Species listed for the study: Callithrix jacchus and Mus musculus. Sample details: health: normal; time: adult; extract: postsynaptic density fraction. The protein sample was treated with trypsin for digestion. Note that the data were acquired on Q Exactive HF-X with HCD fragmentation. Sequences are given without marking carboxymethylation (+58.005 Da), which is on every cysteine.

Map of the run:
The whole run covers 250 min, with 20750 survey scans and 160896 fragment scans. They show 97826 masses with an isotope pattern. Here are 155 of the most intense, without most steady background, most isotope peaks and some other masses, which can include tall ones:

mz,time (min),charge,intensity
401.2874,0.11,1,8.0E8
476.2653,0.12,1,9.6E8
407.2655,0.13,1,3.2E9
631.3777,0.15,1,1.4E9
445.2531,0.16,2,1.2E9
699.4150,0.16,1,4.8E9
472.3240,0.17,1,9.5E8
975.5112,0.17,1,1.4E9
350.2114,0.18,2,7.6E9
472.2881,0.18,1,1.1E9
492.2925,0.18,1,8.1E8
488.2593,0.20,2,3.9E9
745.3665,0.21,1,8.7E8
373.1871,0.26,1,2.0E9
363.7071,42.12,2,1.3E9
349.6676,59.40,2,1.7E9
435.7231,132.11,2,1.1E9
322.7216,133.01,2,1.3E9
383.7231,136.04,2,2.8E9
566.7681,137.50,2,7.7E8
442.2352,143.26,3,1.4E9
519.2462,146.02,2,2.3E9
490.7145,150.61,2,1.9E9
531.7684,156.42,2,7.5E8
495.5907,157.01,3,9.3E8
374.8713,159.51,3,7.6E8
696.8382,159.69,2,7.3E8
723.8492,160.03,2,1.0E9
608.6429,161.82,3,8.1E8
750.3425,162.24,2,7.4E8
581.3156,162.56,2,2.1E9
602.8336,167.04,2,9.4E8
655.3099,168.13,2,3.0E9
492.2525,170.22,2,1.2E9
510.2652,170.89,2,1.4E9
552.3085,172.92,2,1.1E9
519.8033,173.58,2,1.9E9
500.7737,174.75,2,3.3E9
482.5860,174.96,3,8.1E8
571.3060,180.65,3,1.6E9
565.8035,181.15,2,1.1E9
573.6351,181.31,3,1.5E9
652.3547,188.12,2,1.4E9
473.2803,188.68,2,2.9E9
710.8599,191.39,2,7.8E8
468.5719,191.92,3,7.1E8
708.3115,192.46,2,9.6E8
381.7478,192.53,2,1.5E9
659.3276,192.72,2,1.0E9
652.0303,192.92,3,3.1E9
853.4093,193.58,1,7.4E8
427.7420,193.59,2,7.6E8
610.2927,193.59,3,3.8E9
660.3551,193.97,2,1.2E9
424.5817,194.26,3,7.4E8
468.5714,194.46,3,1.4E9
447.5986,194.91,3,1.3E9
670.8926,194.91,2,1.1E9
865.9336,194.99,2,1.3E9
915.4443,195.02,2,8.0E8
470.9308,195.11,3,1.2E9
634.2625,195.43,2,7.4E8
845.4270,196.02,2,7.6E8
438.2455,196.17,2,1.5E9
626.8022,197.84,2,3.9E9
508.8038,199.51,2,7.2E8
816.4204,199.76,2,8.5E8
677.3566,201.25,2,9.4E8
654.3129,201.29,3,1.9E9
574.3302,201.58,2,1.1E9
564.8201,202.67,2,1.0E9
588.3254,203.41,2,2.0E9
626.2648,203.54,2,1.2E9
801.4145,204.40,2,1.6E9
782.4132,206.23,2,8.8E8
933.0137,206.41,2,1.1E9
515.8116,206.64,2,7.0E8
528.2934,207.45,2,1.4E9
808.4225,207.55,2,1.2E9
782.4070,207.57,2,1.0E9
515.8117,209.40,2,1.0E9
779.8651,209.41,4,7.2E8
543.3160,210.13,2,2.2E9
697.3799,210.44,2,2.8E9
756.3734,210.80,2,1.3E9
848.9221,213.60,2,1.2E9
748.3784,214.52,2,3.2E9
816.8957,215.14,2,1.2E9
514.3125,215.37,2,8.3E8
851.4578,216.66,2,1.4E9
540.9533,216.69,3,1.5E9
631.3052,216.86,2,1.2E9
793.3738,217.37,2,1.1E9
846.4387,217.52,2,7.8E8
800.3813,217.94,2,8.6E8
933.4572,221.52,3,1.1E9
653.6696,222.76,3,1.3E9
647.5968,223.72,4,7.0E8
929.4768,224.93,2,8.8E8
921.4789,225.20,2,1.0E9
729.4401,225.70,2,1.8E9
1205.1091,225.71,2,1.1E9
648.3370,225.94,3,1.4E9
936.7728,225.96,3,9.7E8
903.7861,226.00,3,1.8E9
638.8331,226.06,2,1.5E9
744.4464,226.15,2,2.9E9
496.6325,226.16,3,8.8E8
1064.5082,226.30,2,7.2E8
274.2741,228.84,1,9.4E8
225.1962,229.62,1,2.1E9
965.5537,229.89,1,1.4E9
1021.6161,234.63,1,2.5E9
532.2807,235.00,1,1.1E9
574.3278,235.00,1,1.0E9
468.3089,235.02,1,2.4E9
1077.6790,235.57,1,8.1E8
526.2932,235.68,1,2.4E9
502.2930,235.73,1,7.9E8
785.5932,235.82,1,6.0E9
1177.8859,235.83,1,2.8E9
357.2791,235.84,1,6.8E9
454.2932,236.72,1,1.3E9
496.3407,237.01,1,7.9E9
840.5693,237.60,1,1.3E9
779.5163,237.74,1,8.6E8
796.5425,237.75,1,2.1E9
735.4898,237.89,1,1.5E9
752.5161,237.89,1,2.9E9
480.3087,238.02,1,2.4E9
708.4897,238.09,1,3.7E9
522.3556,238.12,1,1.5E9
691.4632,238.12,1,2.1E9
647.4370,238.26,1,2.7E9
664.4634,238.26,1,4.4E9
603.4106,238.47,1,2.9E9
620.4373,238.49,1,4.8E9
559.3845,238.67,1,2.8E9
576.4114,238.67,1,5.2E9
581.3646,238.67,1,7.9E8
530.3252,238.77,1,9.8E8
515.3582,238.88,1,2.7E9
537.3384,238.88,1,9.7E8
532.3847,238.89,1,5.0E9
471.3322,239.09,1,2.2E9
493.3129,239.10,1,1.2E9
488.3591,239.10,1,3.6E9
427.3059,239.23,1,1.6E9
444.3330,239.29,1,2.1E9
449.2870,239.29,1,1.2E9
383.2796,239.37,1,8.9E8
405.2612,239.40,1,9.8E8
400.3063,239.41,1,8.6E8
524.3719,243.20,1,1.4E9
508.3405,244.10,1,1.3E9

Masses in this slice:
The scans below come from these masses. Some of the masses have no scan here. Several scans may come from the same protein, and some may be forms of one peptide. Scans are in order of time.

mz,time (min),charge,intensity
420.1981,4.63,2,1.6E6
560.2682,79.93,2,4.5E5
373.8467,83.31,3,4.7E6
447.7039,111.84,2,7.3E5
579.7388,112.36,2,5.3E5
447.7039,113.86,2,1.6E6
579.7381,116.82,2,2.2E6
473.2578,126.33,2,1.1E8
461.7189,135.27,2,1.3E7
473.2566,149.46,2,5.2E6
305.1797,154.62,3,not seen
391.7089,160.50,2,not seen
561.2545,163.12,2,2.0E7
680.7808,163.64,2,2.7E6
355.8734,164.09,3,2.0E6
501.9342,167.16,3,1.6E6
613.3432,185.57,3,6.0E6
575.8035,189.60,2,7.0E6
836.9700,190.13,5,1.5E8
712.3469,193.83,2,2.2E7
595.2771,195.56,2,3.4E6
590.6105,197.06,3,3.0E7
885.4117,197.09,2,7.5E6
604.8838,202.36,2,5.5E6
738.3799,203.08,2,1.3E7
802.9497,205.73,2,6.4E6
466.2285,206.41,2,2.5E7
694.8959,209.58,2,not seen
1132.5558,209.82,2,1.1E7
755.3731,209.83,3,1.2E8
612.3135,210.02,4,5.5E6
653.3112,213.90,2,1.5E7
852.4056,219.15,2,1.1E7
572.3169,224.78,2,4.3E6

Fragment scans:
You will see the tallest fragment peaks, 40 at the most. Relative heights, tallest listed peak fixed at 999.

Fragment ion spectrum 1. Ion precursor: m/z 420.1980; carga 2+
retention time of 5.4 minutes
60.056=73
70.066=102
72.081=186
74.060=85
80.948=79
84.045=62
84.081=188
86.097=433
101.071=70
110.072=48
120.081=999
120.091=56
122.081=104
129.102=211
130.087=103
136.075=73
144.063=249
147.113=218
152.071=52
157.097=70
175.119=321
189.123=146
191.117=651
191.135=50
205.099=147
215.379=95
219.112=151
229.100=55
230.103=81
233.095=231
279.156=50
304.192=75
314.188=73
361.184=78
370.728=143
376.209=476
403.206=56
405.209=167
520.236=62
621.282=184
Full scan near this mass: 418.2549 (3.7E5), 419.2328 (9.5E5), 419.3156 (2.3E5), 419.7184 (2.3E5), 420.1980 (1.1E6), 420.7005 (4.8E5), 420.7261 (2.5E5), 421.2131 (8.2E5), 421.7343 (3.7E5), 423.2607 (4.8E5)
Marked peaks: 175.119 -> y1, 405.209 -> y3, 520.236 -> y4, 621.282 -> y5, 219.112 -> b2, 191.117 -> a2, 74.060 -> imm. T, 84.045 -> imm. E-H2O, 120.081 -> imm. F
Best candidate: AFTDTER
Estimated probability: 95%

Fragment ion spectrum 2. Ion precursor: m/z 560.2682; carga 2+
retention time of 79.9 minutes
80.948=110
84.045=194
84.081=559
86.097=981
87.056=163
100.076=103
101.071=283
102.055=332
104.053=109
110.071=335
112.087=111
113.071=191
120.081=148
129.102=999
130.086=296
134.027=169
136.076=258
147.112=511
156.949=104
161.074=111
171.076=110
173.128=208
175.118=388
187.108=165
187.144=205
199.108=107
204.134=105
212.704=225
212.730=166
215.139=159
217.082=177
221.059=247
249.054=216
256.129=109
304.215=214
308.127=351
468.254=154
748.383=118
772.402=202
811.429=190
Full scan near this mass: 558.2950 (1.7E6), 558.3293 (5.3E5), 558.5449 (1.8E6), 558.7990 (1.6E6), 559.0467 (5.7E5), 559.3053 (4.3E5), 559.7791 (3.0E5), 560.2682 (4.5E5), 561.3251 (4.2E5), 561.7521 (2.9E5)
Marked peaks: 147.112 -> y1, 204.134 -> y2, 772.402 -> y7, 249.054 -> b2, 129.102 -> y1-H2O, 130.086 -> y1-NH3, 187.108 -> y2-NH3, 221.059 -> a2, 84.045 -> imm. Q-NH3, 84.081 -> imm. K-NH3, 101.071 -> imm. Q, 110.071 -> imm. H, 120.081 -> imm. F
Best candidate: SCVGVFQHGK
Estimated probability: 55%
Competing matches: anything else (prob. 45%)

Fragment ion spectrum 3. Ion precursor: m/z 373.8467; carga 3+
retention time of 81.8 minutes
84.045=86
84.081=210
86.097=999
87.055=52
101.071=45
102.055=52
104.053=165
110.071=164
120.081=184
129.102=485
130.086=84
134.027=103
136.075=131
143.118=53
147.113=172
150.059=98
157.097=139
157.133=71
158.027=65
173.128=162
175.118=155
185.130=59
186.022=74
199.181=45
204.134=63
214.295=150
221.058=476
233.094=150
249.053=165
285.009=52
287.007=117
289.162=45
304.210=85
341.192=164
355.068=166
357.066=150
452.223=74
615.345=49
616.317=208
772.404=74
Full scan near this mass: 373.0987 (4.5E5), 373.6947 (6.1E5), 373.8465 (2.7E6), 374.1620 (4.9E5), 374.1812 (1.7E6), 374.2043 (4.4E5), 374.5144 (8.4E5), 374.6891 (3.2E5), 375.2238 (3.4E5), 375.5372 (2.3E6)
Marked peaks: 147.113 -> y1, 204.134 -> y2, 341.192 -> y3, 616.317 -> y5, 772.404 -> y7, 249.053 -> b2, 129.102 -> y1-H2O, 130.086 -> y1-NH3, 452.223 -> y4-NH3, 221.058 -> a2, 84.045 -> imm. Q-NH3, 84.081 -> imm. K-NH3, 101.071 -> imm. Q, 110.071 -> imm. H, 120.081 -> imm. F
Best candidate: SCVGVFQHGK
Estimated probability: 99%

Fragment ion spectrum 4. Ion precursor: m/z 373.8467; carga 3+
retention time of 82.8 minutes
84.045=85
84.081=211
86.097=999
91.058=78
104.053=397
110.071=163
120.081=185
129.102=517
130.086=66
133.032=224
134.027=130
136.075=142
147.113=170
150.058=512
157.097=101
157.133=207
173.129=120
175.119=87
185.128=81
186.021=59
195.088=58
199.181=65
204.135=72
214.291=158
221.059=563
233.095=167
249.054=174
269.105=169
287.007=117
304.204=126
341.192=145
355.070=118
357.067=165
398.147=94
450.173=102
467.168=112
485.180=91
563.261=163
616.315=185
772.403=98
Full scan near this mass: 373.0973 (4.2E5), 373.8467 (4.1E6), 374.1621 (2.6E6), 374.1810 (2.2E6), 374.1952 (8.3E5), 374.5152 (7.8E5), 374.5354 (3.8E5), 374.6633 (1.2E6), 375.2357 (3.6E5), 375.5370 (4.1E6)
Same precursor as scan 3. Shared peaks include that scan's b2, y1, y2, y3, y5 and y7.
Marked peaks: 147.113 -> y1, 204.135 -> y2, 341.192 -> y3, 616.315 -> y5, 772.403 -> y7, 249.054 -> b2, 129.102 -> y1-H2O, 130.086 -> y1-NH3, 221.059 -> a2, 84.045 -> imm. Q-NH3, 84.081 -> imm. K-NH3, 110.071 -> imm. H, 120.081 -> imm. F
Best candidate: SCVGVFQHGK
Estimated probability: 99%

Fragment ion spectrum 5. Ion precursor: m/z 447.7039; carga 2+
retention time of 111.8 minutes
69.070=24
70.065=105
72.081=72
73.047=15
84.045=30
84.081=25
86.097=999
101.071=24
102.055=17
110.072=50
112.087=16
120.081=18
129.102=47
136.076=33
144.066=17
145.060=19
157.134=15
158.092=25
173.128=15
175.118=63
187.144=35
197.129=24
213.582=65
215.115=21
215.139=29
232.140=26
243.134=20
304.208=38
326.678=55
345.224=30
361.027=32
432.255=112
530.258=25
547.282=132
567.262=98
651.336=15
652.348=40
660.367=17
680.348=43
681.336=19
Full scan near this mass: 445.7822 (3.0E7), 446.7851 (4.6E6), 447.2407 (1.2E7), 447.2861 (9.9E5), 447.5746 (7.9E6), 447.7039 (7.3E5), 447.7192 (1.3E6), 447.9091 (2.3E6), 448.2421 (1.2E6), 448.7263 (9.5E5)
Marked peaks: 175.118 -> y1, 232.140 -> y2, 345.224 -> y3, 432.255 -> y4, 547.282 -> y5, 158.092 -> y1-NH3, 215.115 -> y2-NH3, 530.258 -> y5-NH3, 72.081 -> imm. V, 86.097 -> imm. L/I, 112.087 -> imm. R-NH3
Best candidate: SVCDSLGR
Estimated probability: 99%

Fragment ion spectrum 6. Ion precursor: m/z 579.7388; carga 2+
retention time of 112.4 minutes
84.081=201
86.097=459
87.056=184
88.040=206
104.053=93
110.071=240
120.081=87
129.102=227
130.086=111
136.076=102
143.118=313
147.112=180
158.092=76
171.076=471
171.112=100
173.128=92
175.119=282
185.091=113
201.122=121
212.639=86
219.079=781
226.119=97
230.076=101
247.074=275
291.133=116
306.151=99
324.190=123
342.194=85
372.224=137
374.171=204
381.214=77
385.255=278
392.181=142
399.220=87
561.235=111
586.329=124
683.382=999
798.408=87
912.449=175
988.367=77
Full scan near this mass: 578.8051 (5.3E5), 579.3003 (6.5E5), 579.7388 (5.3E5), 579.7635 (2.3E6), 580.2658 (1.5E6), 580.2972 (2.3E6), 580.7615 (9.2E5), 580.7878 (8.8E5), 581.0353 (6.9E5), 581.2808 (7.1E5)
Marked peaks: 175.119 -> y1, 988.367 -> y8, 171.112 -> b2, 158.092 -> y1-NH3, 143.118 -> a2, 86.097 -> imm. L/I, 88.040 -> imm. D, 136.076 -> imm. Y
Best candidate: GIDDCYTSAR
Estimated probability: 30%
Competing matches: anything else (prob. 70%)

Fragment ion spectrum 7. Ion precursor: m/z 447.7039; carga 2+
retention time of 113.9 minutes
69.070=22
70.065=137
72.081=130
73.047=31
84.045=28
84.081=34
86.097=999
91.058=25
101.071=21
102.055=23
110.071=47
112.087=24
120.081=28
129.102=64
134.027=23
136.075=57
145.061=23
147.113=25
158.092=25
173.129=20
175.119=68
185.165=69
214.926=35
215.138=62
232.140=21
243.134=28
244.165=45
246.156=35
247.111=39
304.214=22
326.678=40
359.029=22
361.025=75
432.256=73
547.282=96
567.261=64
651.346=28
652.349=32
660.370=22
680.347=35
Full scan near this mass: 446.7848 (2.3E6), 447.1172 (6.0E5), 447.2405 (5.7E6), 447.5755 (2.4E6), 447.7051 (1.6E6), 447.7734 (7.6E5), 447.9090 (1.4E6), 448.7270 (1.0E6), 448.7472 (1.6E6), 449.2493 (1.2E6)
The same precursor as scan 5, but 2 min later. Shared peaks include that scan's y1, y2, y4 and y5.
Marked peaks: 175.119 -> y1, 232.140 -> y2, 432.256 -> y4, 547.282 -> y5, 158.092 -> y1-NH3, 72.081 -> imm. V, 86.097 -> imm. L/I, 112.087 -> imm. R-NH3
Best candidate: SVCDSLGR
Estimated probability: 95%

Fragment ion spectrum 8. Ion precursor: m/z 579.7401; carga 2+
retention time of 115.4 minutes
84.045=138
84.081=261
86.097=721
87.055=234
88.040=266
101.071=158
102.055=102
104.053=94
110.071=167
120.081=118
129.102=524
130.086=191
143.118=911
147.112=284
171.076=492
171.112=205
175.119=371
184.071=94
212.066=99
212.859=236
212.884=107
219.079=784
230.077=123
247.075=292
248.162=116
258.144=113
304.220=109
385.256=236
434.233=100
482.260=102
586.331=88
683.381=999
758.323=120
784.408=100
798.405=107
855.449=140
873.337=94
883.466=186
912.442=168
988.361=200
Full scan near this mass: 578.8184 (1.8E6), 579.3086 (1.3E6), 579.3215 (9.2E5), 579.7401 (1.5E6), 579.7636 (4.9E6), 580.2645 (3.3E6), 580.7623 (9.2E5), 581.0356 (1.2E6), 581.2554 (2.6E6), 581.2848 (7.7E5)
Marked peaks: 175.119 -> y1, 434.233 -> y4, 758.323 -> y6, 873.337 -> y7, 988.361 -> y8, 171.112 -> b2, 143.118 -> a2, 258.144 -> a3, 86.097 -> imm. L/I, 88.040 -> imm. D
Best candidate: GIDDCYTSAR
Estimated probability: 85%
Competing matches: anything else (prob. 15%)

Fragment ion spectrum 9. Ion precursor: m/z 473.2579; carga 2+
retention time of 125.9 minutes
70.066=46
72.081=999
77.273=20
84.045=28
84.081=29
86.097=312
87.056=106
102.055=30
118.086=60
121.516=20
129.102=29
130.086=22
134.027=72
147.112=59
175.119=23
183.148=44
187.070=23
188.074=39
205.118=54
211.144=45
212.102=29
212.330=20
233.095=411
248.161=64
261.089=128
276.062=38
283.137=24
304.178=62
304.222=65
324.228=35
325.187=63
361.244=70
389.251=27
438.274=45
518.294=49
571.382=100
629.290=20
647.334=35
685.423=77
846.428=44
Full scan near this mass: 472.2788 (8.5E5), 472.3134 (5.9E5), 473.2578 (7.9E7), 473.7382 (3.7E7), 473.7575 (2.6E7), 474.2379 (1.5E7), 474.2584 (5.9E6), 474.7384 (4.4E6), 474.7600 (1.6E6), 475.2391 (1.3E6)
Marked peaks: 147.112 -> y1, 248.161 -> y2, 361.244 -> y3, 571.382 -> y5, 685.423 -> y6, 261.089 -> b2, 129.102 -> y1-H2O, 130.086 -> y1-NH3, 233.095 -> a2, 183.148 -> PI-CO internal, 211.144 -> PI internal, 212.102 -> NP internal, 276.062 -> CN internal, 324.228 -> PII internal, 325.187 -> NPI internal, 70.066 -> imm. P, 72.081 -> imm. V, 84.081 -> imm. K-NH3, 86.097 -> imm. L/I, 87.056 -> imm. N
Best candidate: VCNPIITK
Estimated probability: 99%

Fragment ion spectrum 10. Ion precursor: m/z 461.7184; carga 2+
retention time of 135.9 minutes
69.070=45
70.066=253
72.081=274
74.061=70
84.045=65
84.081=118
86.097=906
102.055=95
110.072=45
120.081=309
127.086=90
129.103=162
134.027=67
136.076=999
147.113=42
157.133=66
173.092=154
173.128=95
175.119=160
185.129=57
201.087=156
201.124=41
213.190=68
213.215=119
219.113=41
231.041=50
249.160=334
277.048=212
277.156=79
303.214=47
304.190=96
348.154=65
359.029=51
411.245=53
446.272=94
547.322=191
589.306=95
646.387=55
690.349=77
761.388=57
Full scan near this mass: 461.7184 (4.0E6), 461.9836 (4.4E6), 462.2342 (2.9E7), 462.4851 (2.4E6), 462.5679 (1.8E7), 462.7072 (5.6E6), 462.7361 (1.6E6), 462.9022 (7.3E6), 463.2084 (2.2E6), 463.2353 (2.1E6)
Marked peaks: 175.119 -> y1, 446.272 -> y4, 547.322 -> y5, 646.387 -> y6, 277.048 -> b2, 134.027 -> a1, 72.081 -> imm. V, 74.061 -> imm. T, 86.097 -> imm. L/I
Best candidate: CDVTSALR
Estimated probability: 99%

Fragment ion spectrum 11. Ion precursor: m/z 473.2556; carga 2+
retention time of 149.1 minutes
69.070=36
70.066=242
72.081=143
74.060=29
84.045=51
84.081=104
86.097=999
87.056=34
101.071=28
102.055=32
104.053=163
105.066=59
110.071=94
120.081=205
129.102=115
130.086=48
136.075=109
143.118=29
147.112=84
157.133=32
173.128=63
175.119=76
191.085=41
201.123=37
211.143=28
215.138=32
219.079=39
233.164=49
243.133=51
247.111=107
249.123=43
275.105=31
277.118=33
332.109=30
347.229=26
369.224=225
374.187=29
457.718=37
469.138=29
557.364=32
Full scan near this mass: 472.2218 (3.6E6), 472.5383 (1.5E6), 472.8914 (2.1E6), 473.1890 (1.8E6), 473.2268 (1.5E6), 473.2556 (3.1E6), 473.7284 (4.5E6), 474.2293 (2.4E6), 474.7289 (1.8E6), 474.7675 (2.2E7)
Marked peaks: 147.112 -> y1, 347.229 -> y3, 557.364 -> y5, 275.105 -> b2, 129.102 -> y1-H2O, 130.086 -> y1-NH3, 247.111 -> a2, 173.128 -> IS-CO internal, 201.123 -> IS internal, 211.143 -> PI internal, 70.066 -> imm. P, 84.081 -> imm. K-NH3, 86.097 -> imm. L/I, 87.056 -> imm. N
Best candidate: ICNPIISK
Estimated probability: 95%

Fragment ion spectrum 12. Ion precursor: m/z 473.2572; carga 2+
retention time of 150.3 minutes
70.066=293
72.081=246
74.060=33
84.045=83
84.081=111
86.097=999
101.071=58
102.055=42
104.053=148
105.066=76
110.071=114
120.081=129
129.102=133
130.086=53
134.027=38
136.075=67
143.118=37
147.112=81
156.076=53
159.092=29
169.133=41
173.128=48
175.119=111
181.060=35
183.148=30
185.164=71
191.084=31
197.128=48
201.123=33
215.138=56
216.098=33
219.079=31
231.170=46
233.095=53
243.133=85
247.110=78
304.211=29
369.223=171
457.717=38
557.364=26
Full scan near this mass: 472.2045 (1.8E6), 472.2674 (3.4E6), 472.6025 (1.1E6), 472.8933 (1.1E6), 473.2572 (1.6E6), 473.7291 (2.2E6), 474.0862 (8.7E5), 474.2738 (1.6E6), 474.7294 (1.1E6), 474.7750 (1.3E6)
Marked peaks: 147.112 -> y1, 557.364 -> y5, 129.102 -> y1-H2O, 130.086 -> y1-NH3, 247.110 -> a2, 70.066 -> imm. P, 84.081 -> imm. K-NH3, 86.097 -> imm. L/I
Best candidate: ICNPIISK
Estimated probability: 90%

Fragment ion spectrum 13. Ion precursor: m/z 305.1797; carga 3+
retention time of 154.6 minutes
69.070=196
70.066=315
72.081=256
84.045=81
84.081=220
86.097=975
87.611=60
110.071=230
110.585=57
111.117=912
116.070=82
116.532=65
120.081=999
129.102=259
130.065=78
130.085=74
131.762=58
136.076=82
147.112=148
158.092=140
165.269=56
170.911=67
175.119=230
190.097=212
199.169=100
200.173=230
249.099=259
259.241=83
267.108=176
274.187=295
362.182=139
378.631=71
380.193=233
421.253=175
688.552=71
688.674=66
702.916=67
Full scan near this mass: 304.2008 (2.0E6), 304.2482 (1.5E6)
Marked peaks: 175.119 -> y1, 274.187 -> y2, 421.253 -> y3, 267.108 -> b2, 380.193 -> b3, 158.092 -> y1-NH3, 249.099 -> b2-H2O, 362.182 -> b3-H2O, 72.081 -> imm. V, 84.045 -> imm. E-H2O, 86.097 -> imm. L/I, 110.071 -> imm. H, 120.081 -> imm. F
Best candidate: EHLLFVR
Estimated probability: 95%

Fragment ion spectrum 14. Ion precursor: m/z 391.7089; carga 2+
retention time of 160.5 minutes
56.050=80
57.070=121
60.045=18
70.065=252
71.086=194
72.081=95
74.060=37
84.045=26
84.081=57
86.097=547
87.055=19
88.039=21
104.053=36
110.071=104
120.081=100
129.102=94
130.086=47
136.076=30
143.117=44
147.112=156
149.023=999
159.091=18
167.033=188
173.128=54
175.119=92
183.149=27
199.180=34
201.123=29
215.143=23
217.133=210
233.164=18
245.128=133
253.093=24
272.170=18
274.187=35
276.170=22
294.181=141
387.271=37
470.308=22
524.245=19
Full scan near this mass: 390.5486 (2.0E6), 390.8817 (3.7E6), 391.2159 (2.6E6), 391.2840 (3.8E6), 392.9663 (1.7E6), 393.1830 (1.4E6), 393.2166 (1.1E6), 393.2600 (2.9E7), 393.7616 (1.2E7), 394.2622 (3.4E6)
Marked peaks: no ion series assigned
Best candidate: no reliable match

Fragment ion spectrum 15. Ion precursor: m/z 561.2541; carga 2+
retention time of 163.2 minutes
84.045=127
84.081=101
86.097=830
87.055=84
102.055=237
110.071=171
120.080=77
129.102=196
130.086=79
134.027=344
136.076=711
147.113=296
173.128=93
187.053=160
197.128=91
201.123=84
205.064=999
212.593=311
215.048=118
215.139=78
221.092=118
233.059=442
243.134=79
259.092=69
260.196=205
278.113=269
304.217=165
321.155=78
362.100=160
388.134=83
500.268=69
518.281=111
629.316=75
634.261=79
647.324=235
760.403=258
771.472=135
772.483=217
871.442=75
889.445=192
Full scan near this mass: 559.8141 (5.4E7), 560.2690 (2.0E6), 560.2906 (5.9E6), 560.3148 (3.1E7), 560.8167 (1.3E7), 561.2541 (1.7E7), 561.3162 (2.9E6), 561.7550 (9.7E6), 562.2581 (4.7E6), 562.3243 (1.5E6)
Marked peaks: 147.113 -> y1, 260.196 -> y2, 518.281 -> y4, 647.324 -> y5, 760.403 -> y6, 889.445 -> y7, 233.059 -> b2, 362.100 -> b3, 129.102 -> y1-H2O, 130.086 -> y1-NH3, 500.268 -> y4-H2O, 629.316 -> y5-H2O, 871.442 -> y7-H2O, 215.048 -> b2-H2O, 134.027 -> a1, 205.064 -> a2, 215.139 -> EL-CO internal, 243.134 -> EL internal, 259.092 -> EE internal, 388.134 -> EEE internal, 84.045 -> imm. E-H2O, 84.081 -> imm. K-NH3, 86.097 -> imm. L/I, 102.055 -> imm. E
Best candidate: CAELEEELK
Estimated probability: 99%

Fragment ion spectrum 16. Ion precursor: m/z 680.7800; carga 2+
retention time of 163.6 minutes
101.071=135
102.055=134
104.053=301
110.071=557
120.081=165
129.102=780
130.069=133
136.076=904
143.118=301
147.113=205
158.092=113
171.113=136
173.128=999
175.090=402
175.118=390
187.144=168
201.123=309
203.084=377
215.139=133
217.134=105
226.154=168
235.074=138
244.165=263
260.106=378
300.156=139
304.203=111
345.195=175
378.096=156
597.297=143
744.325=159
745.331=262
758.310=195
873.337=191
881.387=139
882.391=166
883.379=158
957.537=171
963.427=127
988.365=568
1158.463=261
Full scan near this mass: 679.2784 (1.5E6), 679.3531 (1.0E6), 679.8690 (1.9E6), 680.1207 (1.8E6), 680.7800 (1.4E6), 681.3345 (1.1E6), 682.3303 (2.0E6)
Compared with scan 8, this peptide measures about 202.08 Da heavier. Recurring here: that scan's y1, y6, y7 and y8.
Marked peaks: 175.118 -> y1, 597.297 -> y5, 758.310 -> y6, 873.337 -> y7, 988.365 -> y8, 1158.463 -> y10, 203.084 -> b2, 260.106 -> b3, 158.092 -> y1-NH3, 175.090 -> a2, 104.053 -> imm. M, 136.076 -> imm. Y
Best candidate: MAGIDDCYTSAR
Estimated probability: 99%

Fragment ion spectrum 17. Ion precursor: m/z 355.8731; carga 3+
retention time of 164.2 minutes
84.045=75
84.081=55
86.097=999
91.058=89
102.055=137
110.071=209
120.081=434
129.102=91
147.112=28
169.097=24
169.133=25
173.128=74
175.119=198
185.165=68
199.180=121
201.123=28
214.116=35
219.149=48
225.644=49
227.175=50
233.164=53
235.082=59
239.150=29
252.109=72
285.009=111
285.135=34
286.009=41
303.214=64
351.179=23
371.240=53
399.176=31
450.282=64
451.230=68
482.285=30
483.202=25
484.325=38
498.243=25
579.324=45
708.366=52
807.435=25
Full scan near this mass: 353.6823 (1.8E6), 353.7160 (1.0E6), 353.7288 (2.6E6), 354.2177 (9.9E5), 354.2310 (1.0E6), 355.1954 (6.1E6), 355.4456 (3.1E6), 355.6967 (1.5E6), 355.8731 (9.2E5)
Marked peaks: no ion series assigned
Best candidate: unassigned

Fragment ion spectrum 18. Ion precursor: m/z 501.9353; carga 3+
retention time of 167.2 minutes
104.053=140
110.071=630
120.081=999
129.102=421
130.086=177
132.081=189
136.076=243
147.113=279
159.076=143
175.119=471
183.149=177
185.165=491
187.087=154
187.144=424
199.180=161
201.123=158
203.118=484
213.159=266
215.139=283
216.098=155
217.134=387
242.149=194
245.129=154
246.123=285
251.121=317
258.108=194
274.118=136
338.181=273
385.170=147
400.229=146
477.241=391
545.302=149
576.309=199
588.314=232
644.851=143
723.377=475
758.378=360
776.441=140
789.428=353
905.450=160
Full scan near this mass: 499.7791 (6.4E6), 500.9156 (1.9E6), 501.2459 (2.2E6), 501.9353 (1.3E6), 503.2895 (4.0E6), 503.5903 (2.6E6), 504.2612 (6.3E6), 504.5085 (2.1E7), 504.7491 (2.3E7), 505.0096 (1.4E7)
Marked peaks: 175.119 -> y1, 477.241 -> y5, 576.309 -> y6, 588.314 -> y11^2, 644.851 -> y12^2, 216.098 -> b2, 110.071 -> imm. H
Best candidate: SQIHDIVLVGGSTR with a sodium ion in place of a proton (+21.982 Da); the site is not settled
Estimated probability: 40%
Competing matches: anything else (prob. 60%)

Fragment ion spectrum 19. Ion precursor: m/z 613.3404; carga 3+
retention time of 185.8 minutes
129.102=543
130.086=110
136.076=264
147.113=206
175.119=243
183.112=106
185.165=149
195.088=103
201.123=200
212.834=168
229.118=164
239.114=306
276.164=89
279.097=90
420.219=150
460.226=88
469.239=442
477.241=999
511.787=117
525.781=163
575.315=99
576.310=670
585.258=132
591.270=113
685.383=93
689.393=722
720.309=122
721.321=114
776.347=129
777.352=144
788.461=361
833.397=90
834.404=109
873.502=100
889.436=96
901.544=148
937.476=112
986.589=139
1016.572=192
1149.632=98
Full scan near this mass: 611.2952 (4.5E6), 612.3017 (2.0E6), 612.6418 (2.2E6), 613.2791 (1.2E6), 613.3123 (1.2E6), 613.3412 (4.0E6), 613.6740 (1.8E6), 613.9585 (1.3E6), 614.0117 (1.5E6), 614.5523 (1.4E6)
Marked peaks: 175.119 -> y1, 276.164 -> y2, 420.219 -> y4, 477.241 -> y5, 576.310 -> y6, 689.393 -> y7, 788.461 -> y8, 901.544 -> y9, 1016.572 -> y10, 229.118 -> b2, 685.383 -> b6, 937.476 -> b8, 469.239 -> b8^2, 525.781 -> b9^2, 1149.632 -> b10, 575.315 -> b10^2, 201.123 -> a2
Best candidate: LDKSQIHDIVLVGGSTR
Estimated probability: 99%

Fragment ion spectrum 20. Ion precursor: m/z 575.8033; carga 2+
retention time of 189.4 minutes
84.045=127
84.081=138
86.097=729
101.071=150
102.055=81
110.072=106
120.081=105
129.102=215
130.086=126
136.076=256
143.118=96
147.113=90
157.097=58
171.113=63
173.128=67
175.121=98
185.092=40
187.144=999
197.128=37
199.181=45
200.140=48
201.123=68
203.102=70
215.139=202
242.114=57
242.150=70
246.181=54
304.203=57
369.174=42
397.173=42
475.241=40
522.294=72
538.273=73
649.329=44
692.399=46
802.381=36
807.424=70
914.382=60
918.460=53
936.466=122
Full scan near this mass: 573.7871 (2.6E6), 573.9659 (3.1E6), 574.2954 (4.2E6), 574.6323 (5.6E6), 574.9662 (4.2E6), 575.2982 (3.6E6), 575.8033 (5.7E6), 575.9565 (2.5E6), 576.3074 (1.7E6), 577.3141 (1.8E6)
Marked peaks: 147.113 -> y1, 246.181 -> y2, 522.294 -> y4, 692.399 -> y6, 807.424 -> y7, 936.466 -> y8, 215.139 -> b2, 129.102 -> y1-H2O, 130.086 -> y1-NH3, 918.460 -> y8-H2O, 197.128 -> b2-H2O, 187.144 -> a2, 143.118 -> GI-CO internal, 171.113 -> GI internal, 84.045 -> imm. E-H2O, 84.081 -> imm. K-NH3, 86.097 -> imm. L/I, 102.055 -> imm. E, 120.081 -> imm. F
Best candidate: TIEDGIFEVK
Estimated probability: 99%

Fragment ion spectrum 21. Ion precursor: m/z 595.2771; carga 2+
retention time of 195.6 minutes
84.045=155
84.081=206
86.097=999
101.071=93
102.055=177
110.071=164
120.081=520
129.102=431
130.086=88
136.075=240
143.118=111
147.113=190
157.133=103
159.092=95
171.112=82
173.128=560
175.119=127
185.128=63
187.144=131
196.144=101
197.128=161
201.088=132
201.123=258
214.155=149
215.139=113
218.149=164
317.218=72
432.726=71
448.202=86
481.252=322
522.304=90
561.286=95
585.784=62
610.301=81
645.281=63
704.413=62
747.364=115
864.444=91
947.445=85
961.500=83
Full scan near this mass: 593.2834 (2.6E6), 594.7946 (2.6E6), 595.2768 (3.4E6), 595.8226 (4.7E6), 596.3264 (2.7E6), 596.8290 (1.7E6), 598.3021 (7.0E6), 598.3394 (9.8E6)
Marked peaks: 147.113 -> y1, 610.301 -> y5, 201.123 -> b2, 129.102 -> y1-H2O, 130.086 -> y1-NH3, 173.128 -> a2, 84.045 -> imm. E-H2O, 84.081 -> imm. K-NH3, 86.097 -> imm. L/I, 102.055 -> imm. E, 120.081 -> imm. F, 136.075 -> imm. Y
Best candidate: SLESYAFNMK
Estimated probability: 35%
Competing matches: anything else (prob. 65%)

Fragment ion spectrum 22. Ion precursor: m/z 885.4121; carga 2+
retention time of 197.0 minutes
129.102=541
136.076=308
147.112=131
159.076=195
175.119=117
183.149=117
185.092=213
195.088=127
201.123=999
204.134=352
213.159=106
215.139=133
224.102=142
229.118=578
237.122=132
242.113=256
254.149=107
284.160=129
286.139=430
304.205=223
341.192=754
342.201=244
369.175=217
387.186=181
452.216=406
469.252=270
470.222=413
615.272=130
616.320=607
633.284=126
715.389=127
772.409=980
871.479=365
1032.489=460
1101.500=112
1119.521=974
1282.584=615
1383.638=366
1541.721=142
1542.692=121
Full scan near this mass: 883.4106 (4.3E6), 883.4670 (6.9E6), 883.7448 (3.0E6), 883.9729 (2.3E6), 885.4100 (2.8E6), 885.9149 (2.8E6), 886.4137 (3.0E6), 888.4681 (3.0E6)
Against scan 3, the neutral mass is about 650.29 Da heavier. Shared peaks include that scan's y1, y2, y3, y5 and y7.
Marked peaks: 147.112 -> y1, 204.134 -> y2, 341.192 -> y3, 469.252 -> y4, 616.320 -> y5, 715.389 -> y6, 772.409 -> y7, 871.479 -> y8, 1032.489 -> y9, 1119.521 -> y10, 1282.584 -> y11, 1383.638 -> y12, 229.118 -> b2, 286.139 -> b3, 387.186 -> b4, 129.102 -> y1-H2O, 1101.500 -> y10-H2O, 369.175 -> b4-H2O, 470.222 -> b5-H2O, 633.284 -> b6-H2O, 201.123 -> a2, 159.076 -> GT internal, 195.088 -> HG internal, 136.076 -> imm. Y
Best candidate: DLGTTYSCVGVFQHGK
Estimated probability: 99%

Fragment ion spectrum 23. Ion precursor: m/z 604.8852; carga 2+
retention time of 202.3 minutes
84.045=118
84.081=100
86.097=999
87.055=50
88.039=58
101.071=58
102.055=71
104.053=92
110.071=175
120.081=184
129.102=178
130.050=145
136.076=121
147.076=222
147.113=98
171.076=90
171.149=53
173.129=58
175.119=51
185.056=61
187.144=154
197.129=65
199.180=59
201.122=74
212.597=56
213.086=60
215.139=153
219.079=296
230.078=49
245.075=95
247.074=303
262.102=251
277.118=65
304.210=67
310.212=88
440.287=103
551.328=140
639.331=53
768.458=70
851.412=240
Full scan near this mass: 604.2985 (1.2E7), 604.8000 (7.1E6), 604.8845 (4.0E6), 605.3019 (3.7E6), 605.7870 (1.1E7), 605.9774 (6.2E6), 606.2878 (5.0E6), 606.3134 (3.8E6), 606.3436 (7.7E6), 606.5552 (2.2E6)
Marked peaks: 147.113 -> y1, 440.287 -> y4, 768.458 -> y7, 215.139 -> b2, 129.102 -> y1-H2O, 197.129 -> b2-H2O, 310.212 -> b3-H2O, 187.144 -> a2, 84.045 -> imm. Q-NH3, 84.081 -> imm. K-NH3, 86.097 -> imm. L/I, 101.071 -> imm. Q
Best candidate: LTLLLQSPPVK
Estimated probability: 90%

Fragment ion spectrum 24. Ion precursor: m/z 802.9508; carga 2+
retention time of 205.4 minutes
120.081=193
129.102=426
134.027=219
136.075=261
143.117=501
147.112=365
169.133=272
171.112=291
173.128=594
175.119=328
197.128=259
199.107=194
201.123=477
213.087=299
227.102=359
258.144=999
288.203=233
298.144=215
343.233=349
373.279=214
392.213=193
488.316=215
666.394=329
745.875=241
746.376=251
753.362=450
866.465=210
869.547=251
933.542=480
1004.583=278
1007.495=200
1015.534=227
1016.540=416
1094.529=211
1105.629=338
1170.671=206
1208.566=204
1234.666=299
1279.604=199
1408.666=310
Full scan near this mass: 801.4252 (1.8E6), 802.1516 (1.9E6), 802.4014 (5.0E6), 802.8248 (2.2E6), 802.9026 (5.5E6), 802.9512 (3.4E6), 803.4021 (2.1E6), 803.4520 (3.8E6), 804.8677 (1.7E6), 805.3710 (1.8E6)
Marked peaks: 147.112 -> y1, 373.279 -> y3, 933.542 -> y9, 1004.583 -> y10, 1105.629 -> y11, 1234.666 -> y12, 201.123 -> b2, 258.144 -> b3, 129.102 -> y1-H2O, 869.547 -> y9-CH4SO, 1170.671 -> y12-CH4SO, 173.128 -> a2
Best candidate: SLGLETAGGVM[Oxidation]TVLIK
Estimated probability: 50%
Competing matches: SLGIETAGGVM[Oxidation]TVLIK (prob. 50%)

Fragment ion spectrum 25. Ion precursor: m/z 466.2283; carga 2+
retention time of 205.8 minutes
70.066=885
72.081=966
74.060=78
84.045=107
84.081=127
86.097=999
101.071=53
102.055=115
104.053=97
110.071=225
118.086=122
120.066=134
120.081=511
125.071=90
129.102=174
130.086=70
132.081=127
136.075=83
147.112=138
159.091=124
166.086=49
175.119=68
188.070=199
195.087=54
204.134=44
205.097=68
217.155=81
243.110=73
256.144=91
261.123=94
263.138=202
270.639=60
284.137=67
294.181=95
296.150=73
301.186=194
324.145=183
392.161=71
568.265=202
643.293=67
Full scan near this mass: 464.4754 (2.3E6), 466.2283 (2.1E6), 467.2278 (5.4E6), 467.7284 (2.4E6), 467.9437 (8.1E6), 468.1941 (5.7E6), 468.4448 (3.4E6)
Marked peaks: 118.086 -> y1, 217.155 -> y2, 324.145 -> b2, 568.265 -> b4, 296.150 -> a2, 256.144 -> WP-CO internal, 284.137 -> WP internal, 392.161 -> PFM[Oxidation] internal, 70.066 -> imm. P, 72.081 -> imm. V, 104.053 -> imm. M, 110.071 -> imm. H, 120.081 -> imm. F, 159.091 -> imm. W
Best candidate: HWPFM[Oxidation]VV
Estimated probability: 55%
Competing matches: anything else (prob. 45%)

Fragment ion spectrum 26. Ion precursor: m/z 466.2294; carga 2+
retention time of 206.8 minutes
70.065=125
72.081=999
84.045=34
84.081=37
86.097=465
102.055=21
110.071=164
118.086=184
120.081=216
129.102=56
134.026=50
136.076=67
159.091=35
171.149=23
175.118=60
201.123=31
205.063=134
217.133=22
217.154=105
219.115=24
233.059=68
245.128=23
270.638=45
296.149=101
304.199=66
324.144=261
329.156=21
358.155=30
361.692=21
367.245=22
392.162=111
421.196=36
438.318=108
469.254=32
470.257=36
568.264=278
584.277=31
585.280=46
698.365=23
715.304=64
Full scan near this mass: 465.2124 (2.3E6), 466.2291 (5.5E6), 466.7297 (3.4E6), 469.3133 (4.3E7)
Marked peaks: 118.086 -> y1, 217.154 -> y2, 324.144 -> b2, 421.196 -> b3, 568.264 -> b4, 715.304 -> b5, 358.155 -> b5^2, 296.149 -> a2, 217.133 -> PF-CO internal, 245.128 -> PF internal, 392.162 -> PFM[Oxidation] internal, 70.065 -> imm. P, 72.081 -> imm. V, 110.071 -> imm. H, 120.081 -> imm. F, 159.091 -> imm. W
Best candidate: HWPFM[Oxidation]VV
Estimated probability: 98%

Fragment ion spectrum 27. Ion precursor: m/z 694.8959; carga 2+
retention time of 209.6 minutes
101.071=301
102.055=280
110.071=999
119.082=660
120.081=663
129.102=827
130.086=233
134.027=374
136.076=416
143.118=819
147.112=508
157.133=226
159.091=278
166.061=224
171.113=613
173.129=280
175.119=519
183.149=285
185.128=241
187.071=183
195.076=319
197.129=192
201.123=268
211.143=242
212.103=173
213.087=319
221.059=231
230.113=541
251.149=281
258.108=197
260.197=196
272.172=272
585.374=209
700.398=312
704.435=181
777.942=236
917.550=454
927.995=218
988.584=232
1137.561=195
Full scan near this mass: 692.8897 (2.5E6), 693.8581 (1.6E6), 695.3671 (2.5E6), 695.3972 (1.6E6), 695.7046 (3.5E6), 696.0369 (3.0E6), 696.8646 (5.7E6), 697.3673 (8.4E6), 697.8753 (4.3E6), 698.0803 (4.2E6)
Marked peaks: 147.112 -> y1, 260.197 -> y2, 704.435 -> y6, 917.550 -> y9, 988.584 -> y10, 171.113 -> b2, 129.102 -> y1-H2O, 130.086 -> y1-NH3, 143.118 -> a2, 212.103 -> TAG-H2O internal, 230.113 -> TAG internal, 102.055 -> imm. E
Best candidate: GLETAGGVMTVLIK
Estimated probability: 45%
Competing matches: GIETAGGVMTVLIK (prob. 45%)

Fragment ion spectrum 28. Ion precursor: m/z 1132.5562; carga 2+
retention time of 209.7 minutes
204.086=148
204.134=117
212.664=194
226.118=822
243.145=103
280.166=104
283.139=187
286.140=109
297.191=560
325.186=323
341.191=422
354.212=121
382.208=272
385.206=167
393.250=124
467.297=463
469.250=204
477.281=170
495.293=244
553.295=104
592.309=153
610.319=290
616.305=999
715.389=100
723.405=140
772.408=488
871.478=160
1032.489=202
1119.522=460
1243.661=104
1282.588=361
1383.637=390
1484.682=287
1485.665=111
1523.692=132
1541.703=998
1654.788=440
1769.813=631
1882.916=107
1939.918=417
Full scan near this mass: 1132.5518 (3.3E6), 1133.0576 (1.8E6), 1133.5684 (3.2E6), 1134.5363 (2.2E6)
Compared with scan 22, the neutral mass is about 494.29 Da heavier. Shared peaks include that scan's y4, y6, y7, y8, y9, y10, y11 and y12. Moved by the same mass: that scan's b2 to 723.405 (b8 here).
Marked peaks: 204.134 -> y2, 341.191 -> y3, 469.250 -> y4, 715.389 -> y6, 772.408 -> y7, 871.478 -> y8, 1032.489 -> y9, 1119.522 -> y10, 1282.588 -> y11, 1383.637 -> y12, 1484.682 -> y13, 1541.703 -> y14, 1654.788 -> y15, 1769.813 -> y16, 1939.918 -> y18, 226.118 -> b3, 325.186 -> b4, 382.208 -> b5, 495.293 -> b6, 610.319 -> b7, 723.405 -> b8, 1523.692 -> y14-H2O, 477.281 -> b6-H2O, 592.309 -> b7-H2O, 297.191 -> a4, 354.212 -> a5, 467.297 -> a6, 286.140 -> GID internal, 385.206 -> VGID internal, 553.295 -> PAVGID internal
Best candidate: GPAVGIDLGTTYSCVGVFQHGK
Estimated probability: 99%

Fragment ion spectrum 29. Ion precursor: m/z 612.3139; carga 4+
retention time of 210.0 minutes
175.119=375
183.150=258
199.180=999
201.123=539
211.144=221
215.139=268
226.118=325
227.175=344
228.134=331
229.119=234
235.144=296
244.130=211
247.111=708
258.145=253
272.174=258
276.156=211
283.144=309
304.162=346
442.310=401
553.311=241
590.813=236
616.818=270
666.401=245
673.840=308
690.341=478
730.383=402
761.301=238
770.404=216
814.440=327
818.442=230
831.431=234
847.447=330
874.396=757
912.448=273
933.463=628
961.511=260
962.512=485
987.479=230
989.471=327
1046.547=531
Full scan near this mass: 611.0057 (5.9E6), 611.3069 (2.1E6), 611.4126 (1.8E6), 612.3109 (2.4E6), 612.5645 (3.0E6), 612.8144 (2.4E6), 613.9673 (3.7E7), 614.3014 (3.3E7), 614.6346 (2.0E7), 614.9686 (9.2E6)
Marked peaks: 276.156 -> y2, 690.341 -> y6, 818.442 -> y7, 933.463 -> y8, 1046.547 -> y9, 616.818 -> y10^2, 673.840 -> y11^2, 730.383 -> y12^2, 227.175 -> b2, 874.396 -> b7, 987.479 -> b8, 258.145 -> y2-H2O, 199.180 -> a2
Best candidate: ILDKCNEIINWLDKNQTAEK
Estimated probability: 99%

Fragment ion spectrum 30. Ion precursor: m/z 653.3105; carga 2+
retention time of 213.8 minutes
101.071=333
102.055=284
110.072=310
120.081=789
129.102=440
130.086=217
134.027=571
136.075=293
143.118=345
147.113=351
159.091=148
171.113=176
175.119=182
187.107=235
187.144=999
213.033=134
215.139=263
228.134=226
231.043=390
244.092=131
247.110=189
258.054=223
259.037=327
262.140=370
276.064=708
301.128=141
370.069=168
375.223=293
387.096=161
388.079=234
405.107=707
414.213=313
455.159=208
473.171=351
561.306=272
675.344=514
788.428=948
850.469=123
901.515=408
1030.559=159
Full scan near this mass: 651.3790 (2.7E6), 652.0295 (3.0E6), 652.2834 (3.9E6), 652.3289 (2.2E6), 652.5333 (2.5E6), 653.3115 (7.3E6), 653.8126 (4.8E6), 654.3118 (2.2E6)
Marked peaks: 147.113 -> y1, 262.140 -> y2, 375.223 -> y3, 561.306 -> y4, 675.344 -> y5, 788.428 -> y6, 901.515 -> y7, 1030.559 -> y8, 276.064 -> b2, 405.107 -> b3, 129.102 -> y1-H2O, 130.086 -> y1-NH3, 258.054 -> b2-H2O, 259.037 -> b2-NH3, 387.096 -> b3-H2O, 388.079 -> b3-NH3, 134.027 -> a1, 228.134 -> IN internal, 244.092 -> NE internal, 301.128 -> NW internal, 414.213 -> INW internal, 102.055 -> imm. E, 159.091 -> imm. W
Best candidate: CNEIINWLDK
Estimated probability: 99%

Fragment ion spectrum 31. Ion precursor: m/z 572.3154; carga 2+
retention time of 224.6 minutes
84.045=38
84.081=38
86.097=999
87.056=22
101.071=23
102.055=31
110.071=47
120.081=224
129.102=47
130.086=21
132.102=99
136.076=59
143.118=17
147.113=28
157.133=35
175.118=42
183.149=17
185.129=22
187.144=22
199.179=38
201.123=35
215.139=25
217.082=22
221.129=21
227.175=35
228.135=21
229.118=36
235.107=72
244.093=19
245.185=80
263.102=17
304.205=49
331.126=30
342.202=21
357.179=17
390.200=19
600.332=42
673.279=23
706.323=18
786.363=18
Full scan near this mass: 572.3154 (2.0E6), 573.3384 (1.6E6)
Marked peaks: 132.102 -> y1, 245.185 -> y2, 217.082 -> b2, 331.126 -> b3, 673.279 -> b6, 786.363 -> b7, 227.175 -> y2-H2O, 201.123 -> DL-CO internal, 228.135 -> VQ internal, 229.118 -> DL internal, 244.093 -> EN internal, 342.202 -> DLL internal, 357.179 -> QDL internal, 84.045 -> imm. E-H2O, 86.097 -> imm. L/I, 87.056 -> imm. N, 101.071 -> imm. Q, 102.055 -> imm. E
Best candidate: SENVQDLLLL
Estimated probability: 80%
Competing matches: anything else (prob. 20%)

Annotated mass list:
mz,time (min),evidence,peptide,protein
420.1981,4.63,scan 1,AFTDTER,HSPA8 (or a close relative)
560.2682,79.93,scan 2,SCVGVFQHGK (uncertain),"HSPA8 (or a close relative), if the peptide is right"
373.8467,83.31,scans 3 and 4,SCVGVFQHGK,HSPA8 (or a close relative)
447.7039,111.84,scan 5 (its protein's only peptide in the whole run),SVCDSLGR,ACRBP (rests on one peptide)
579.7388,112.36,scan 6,GIDDCYTSAR (only a guess),"Small ribosomal subunit protein uS5 (A0A8I3WAI5), if the peptide is right"
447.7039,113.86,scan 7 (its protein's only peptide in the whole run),SVCDSLGR,ACRBP (rests on one peptide)
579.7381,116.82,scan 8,GIDDCYTSAR,Small ribosomal subunit protein uS5 (A0A8I3WAI5)
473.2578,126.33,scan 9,VCNPIITK,HSPA8
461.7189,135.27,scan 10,CDVTSALR,Nefh
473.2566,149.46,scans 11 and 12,ICNPIISK,a variant or close relative of HSPA8
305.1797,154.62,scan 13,EHLLFVR,HECW2 (or a close relative)
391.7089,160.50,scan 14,no label,-
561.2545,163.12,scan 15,CAELEEELK,TPM1
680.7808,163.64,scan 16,MAGIDDCYTSAR,Small ribosomal subunit protein uS5 (A0A8I3WAI5)
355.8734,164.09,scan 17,no label,-
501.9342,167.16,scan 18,SQIHDIVLVGGSTR with a sodium ion in place of a proton (+21.982 Da); the site is not settled (only a guess),"HSPA8, if the peptide is right"
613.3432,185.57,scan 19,LDKSQIHDIVLVGGSTR,HSPA8
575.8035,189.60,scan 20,TIEDGIFEVK,HSPA8 (or a close relative)
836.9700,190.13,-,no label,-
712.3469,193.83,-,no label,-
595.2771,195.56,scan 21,SLESYAFNMK (only a guess),"HSPA8, if the peptide is right"
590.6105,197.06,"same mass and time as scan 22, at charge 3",DLGTTYSCVGVFQHGK,HSPA8 (or a close relative)
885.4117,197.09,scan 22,DLGTTYSCVGVFQHGK,HSPA8 (or a close relative)
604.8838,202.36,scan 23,LTLLLQSPPVK,HECW2
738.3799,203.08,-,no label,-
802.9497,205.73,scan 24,SLGLETAGGVM[Oxidation]TVLIK (I or L uncertain),HSPA8 (or a close relative)
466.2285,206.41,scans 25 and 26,HWPFM[Oxidation]VV,HSPA8
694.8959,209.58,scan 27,GLETAGGVMTVLIK (I or L uncertain),HSPA8 (or a close relative)
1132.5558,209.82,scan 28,GPAVGIDLGTTYSCVGVFQHGK,HSPA8
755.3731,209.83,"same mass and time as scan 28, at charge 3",GPAVGIDLGTTYSCVGVFQHGK,HSPA8
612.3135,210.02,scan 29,ILDKCNEIINWLDKNQTAEK,HSPA8
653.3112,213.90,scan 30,CNEIINWLDK,HSPA8
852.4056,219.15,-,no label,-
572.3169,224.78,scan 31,SENVQDLLLL (uncertain),"HSPA8 (or a close relative), if the peptide is right"

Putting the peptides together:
- Scans 1, 3, 4, 9, 11, 12, 19, 20, 22, 24, 26, 27, 28, 29 and 30: 13 peptides of Heat shock cognate 71 kDa protein (HSPA8, F7HVD2) or of its close relatives. Scans 2, 18, 21, 25 and 31 may belong here too.
- Scans 8 and 16: 2 peptides of Small ribosomal subunit protein uS5 (A0A8I3WAI5). These scans cover residues 218-229 of its 286 residues. Scan 6 may belong here too.
- Scans 13 and 23: 2 peptides of HECT-type E3 ubiquitin transferase (HECW2, A0A5K1VSR0). These scans cover residues 7-13 and 915-925 of its 1574 residues. 1 of the peptides could also come from a close relative.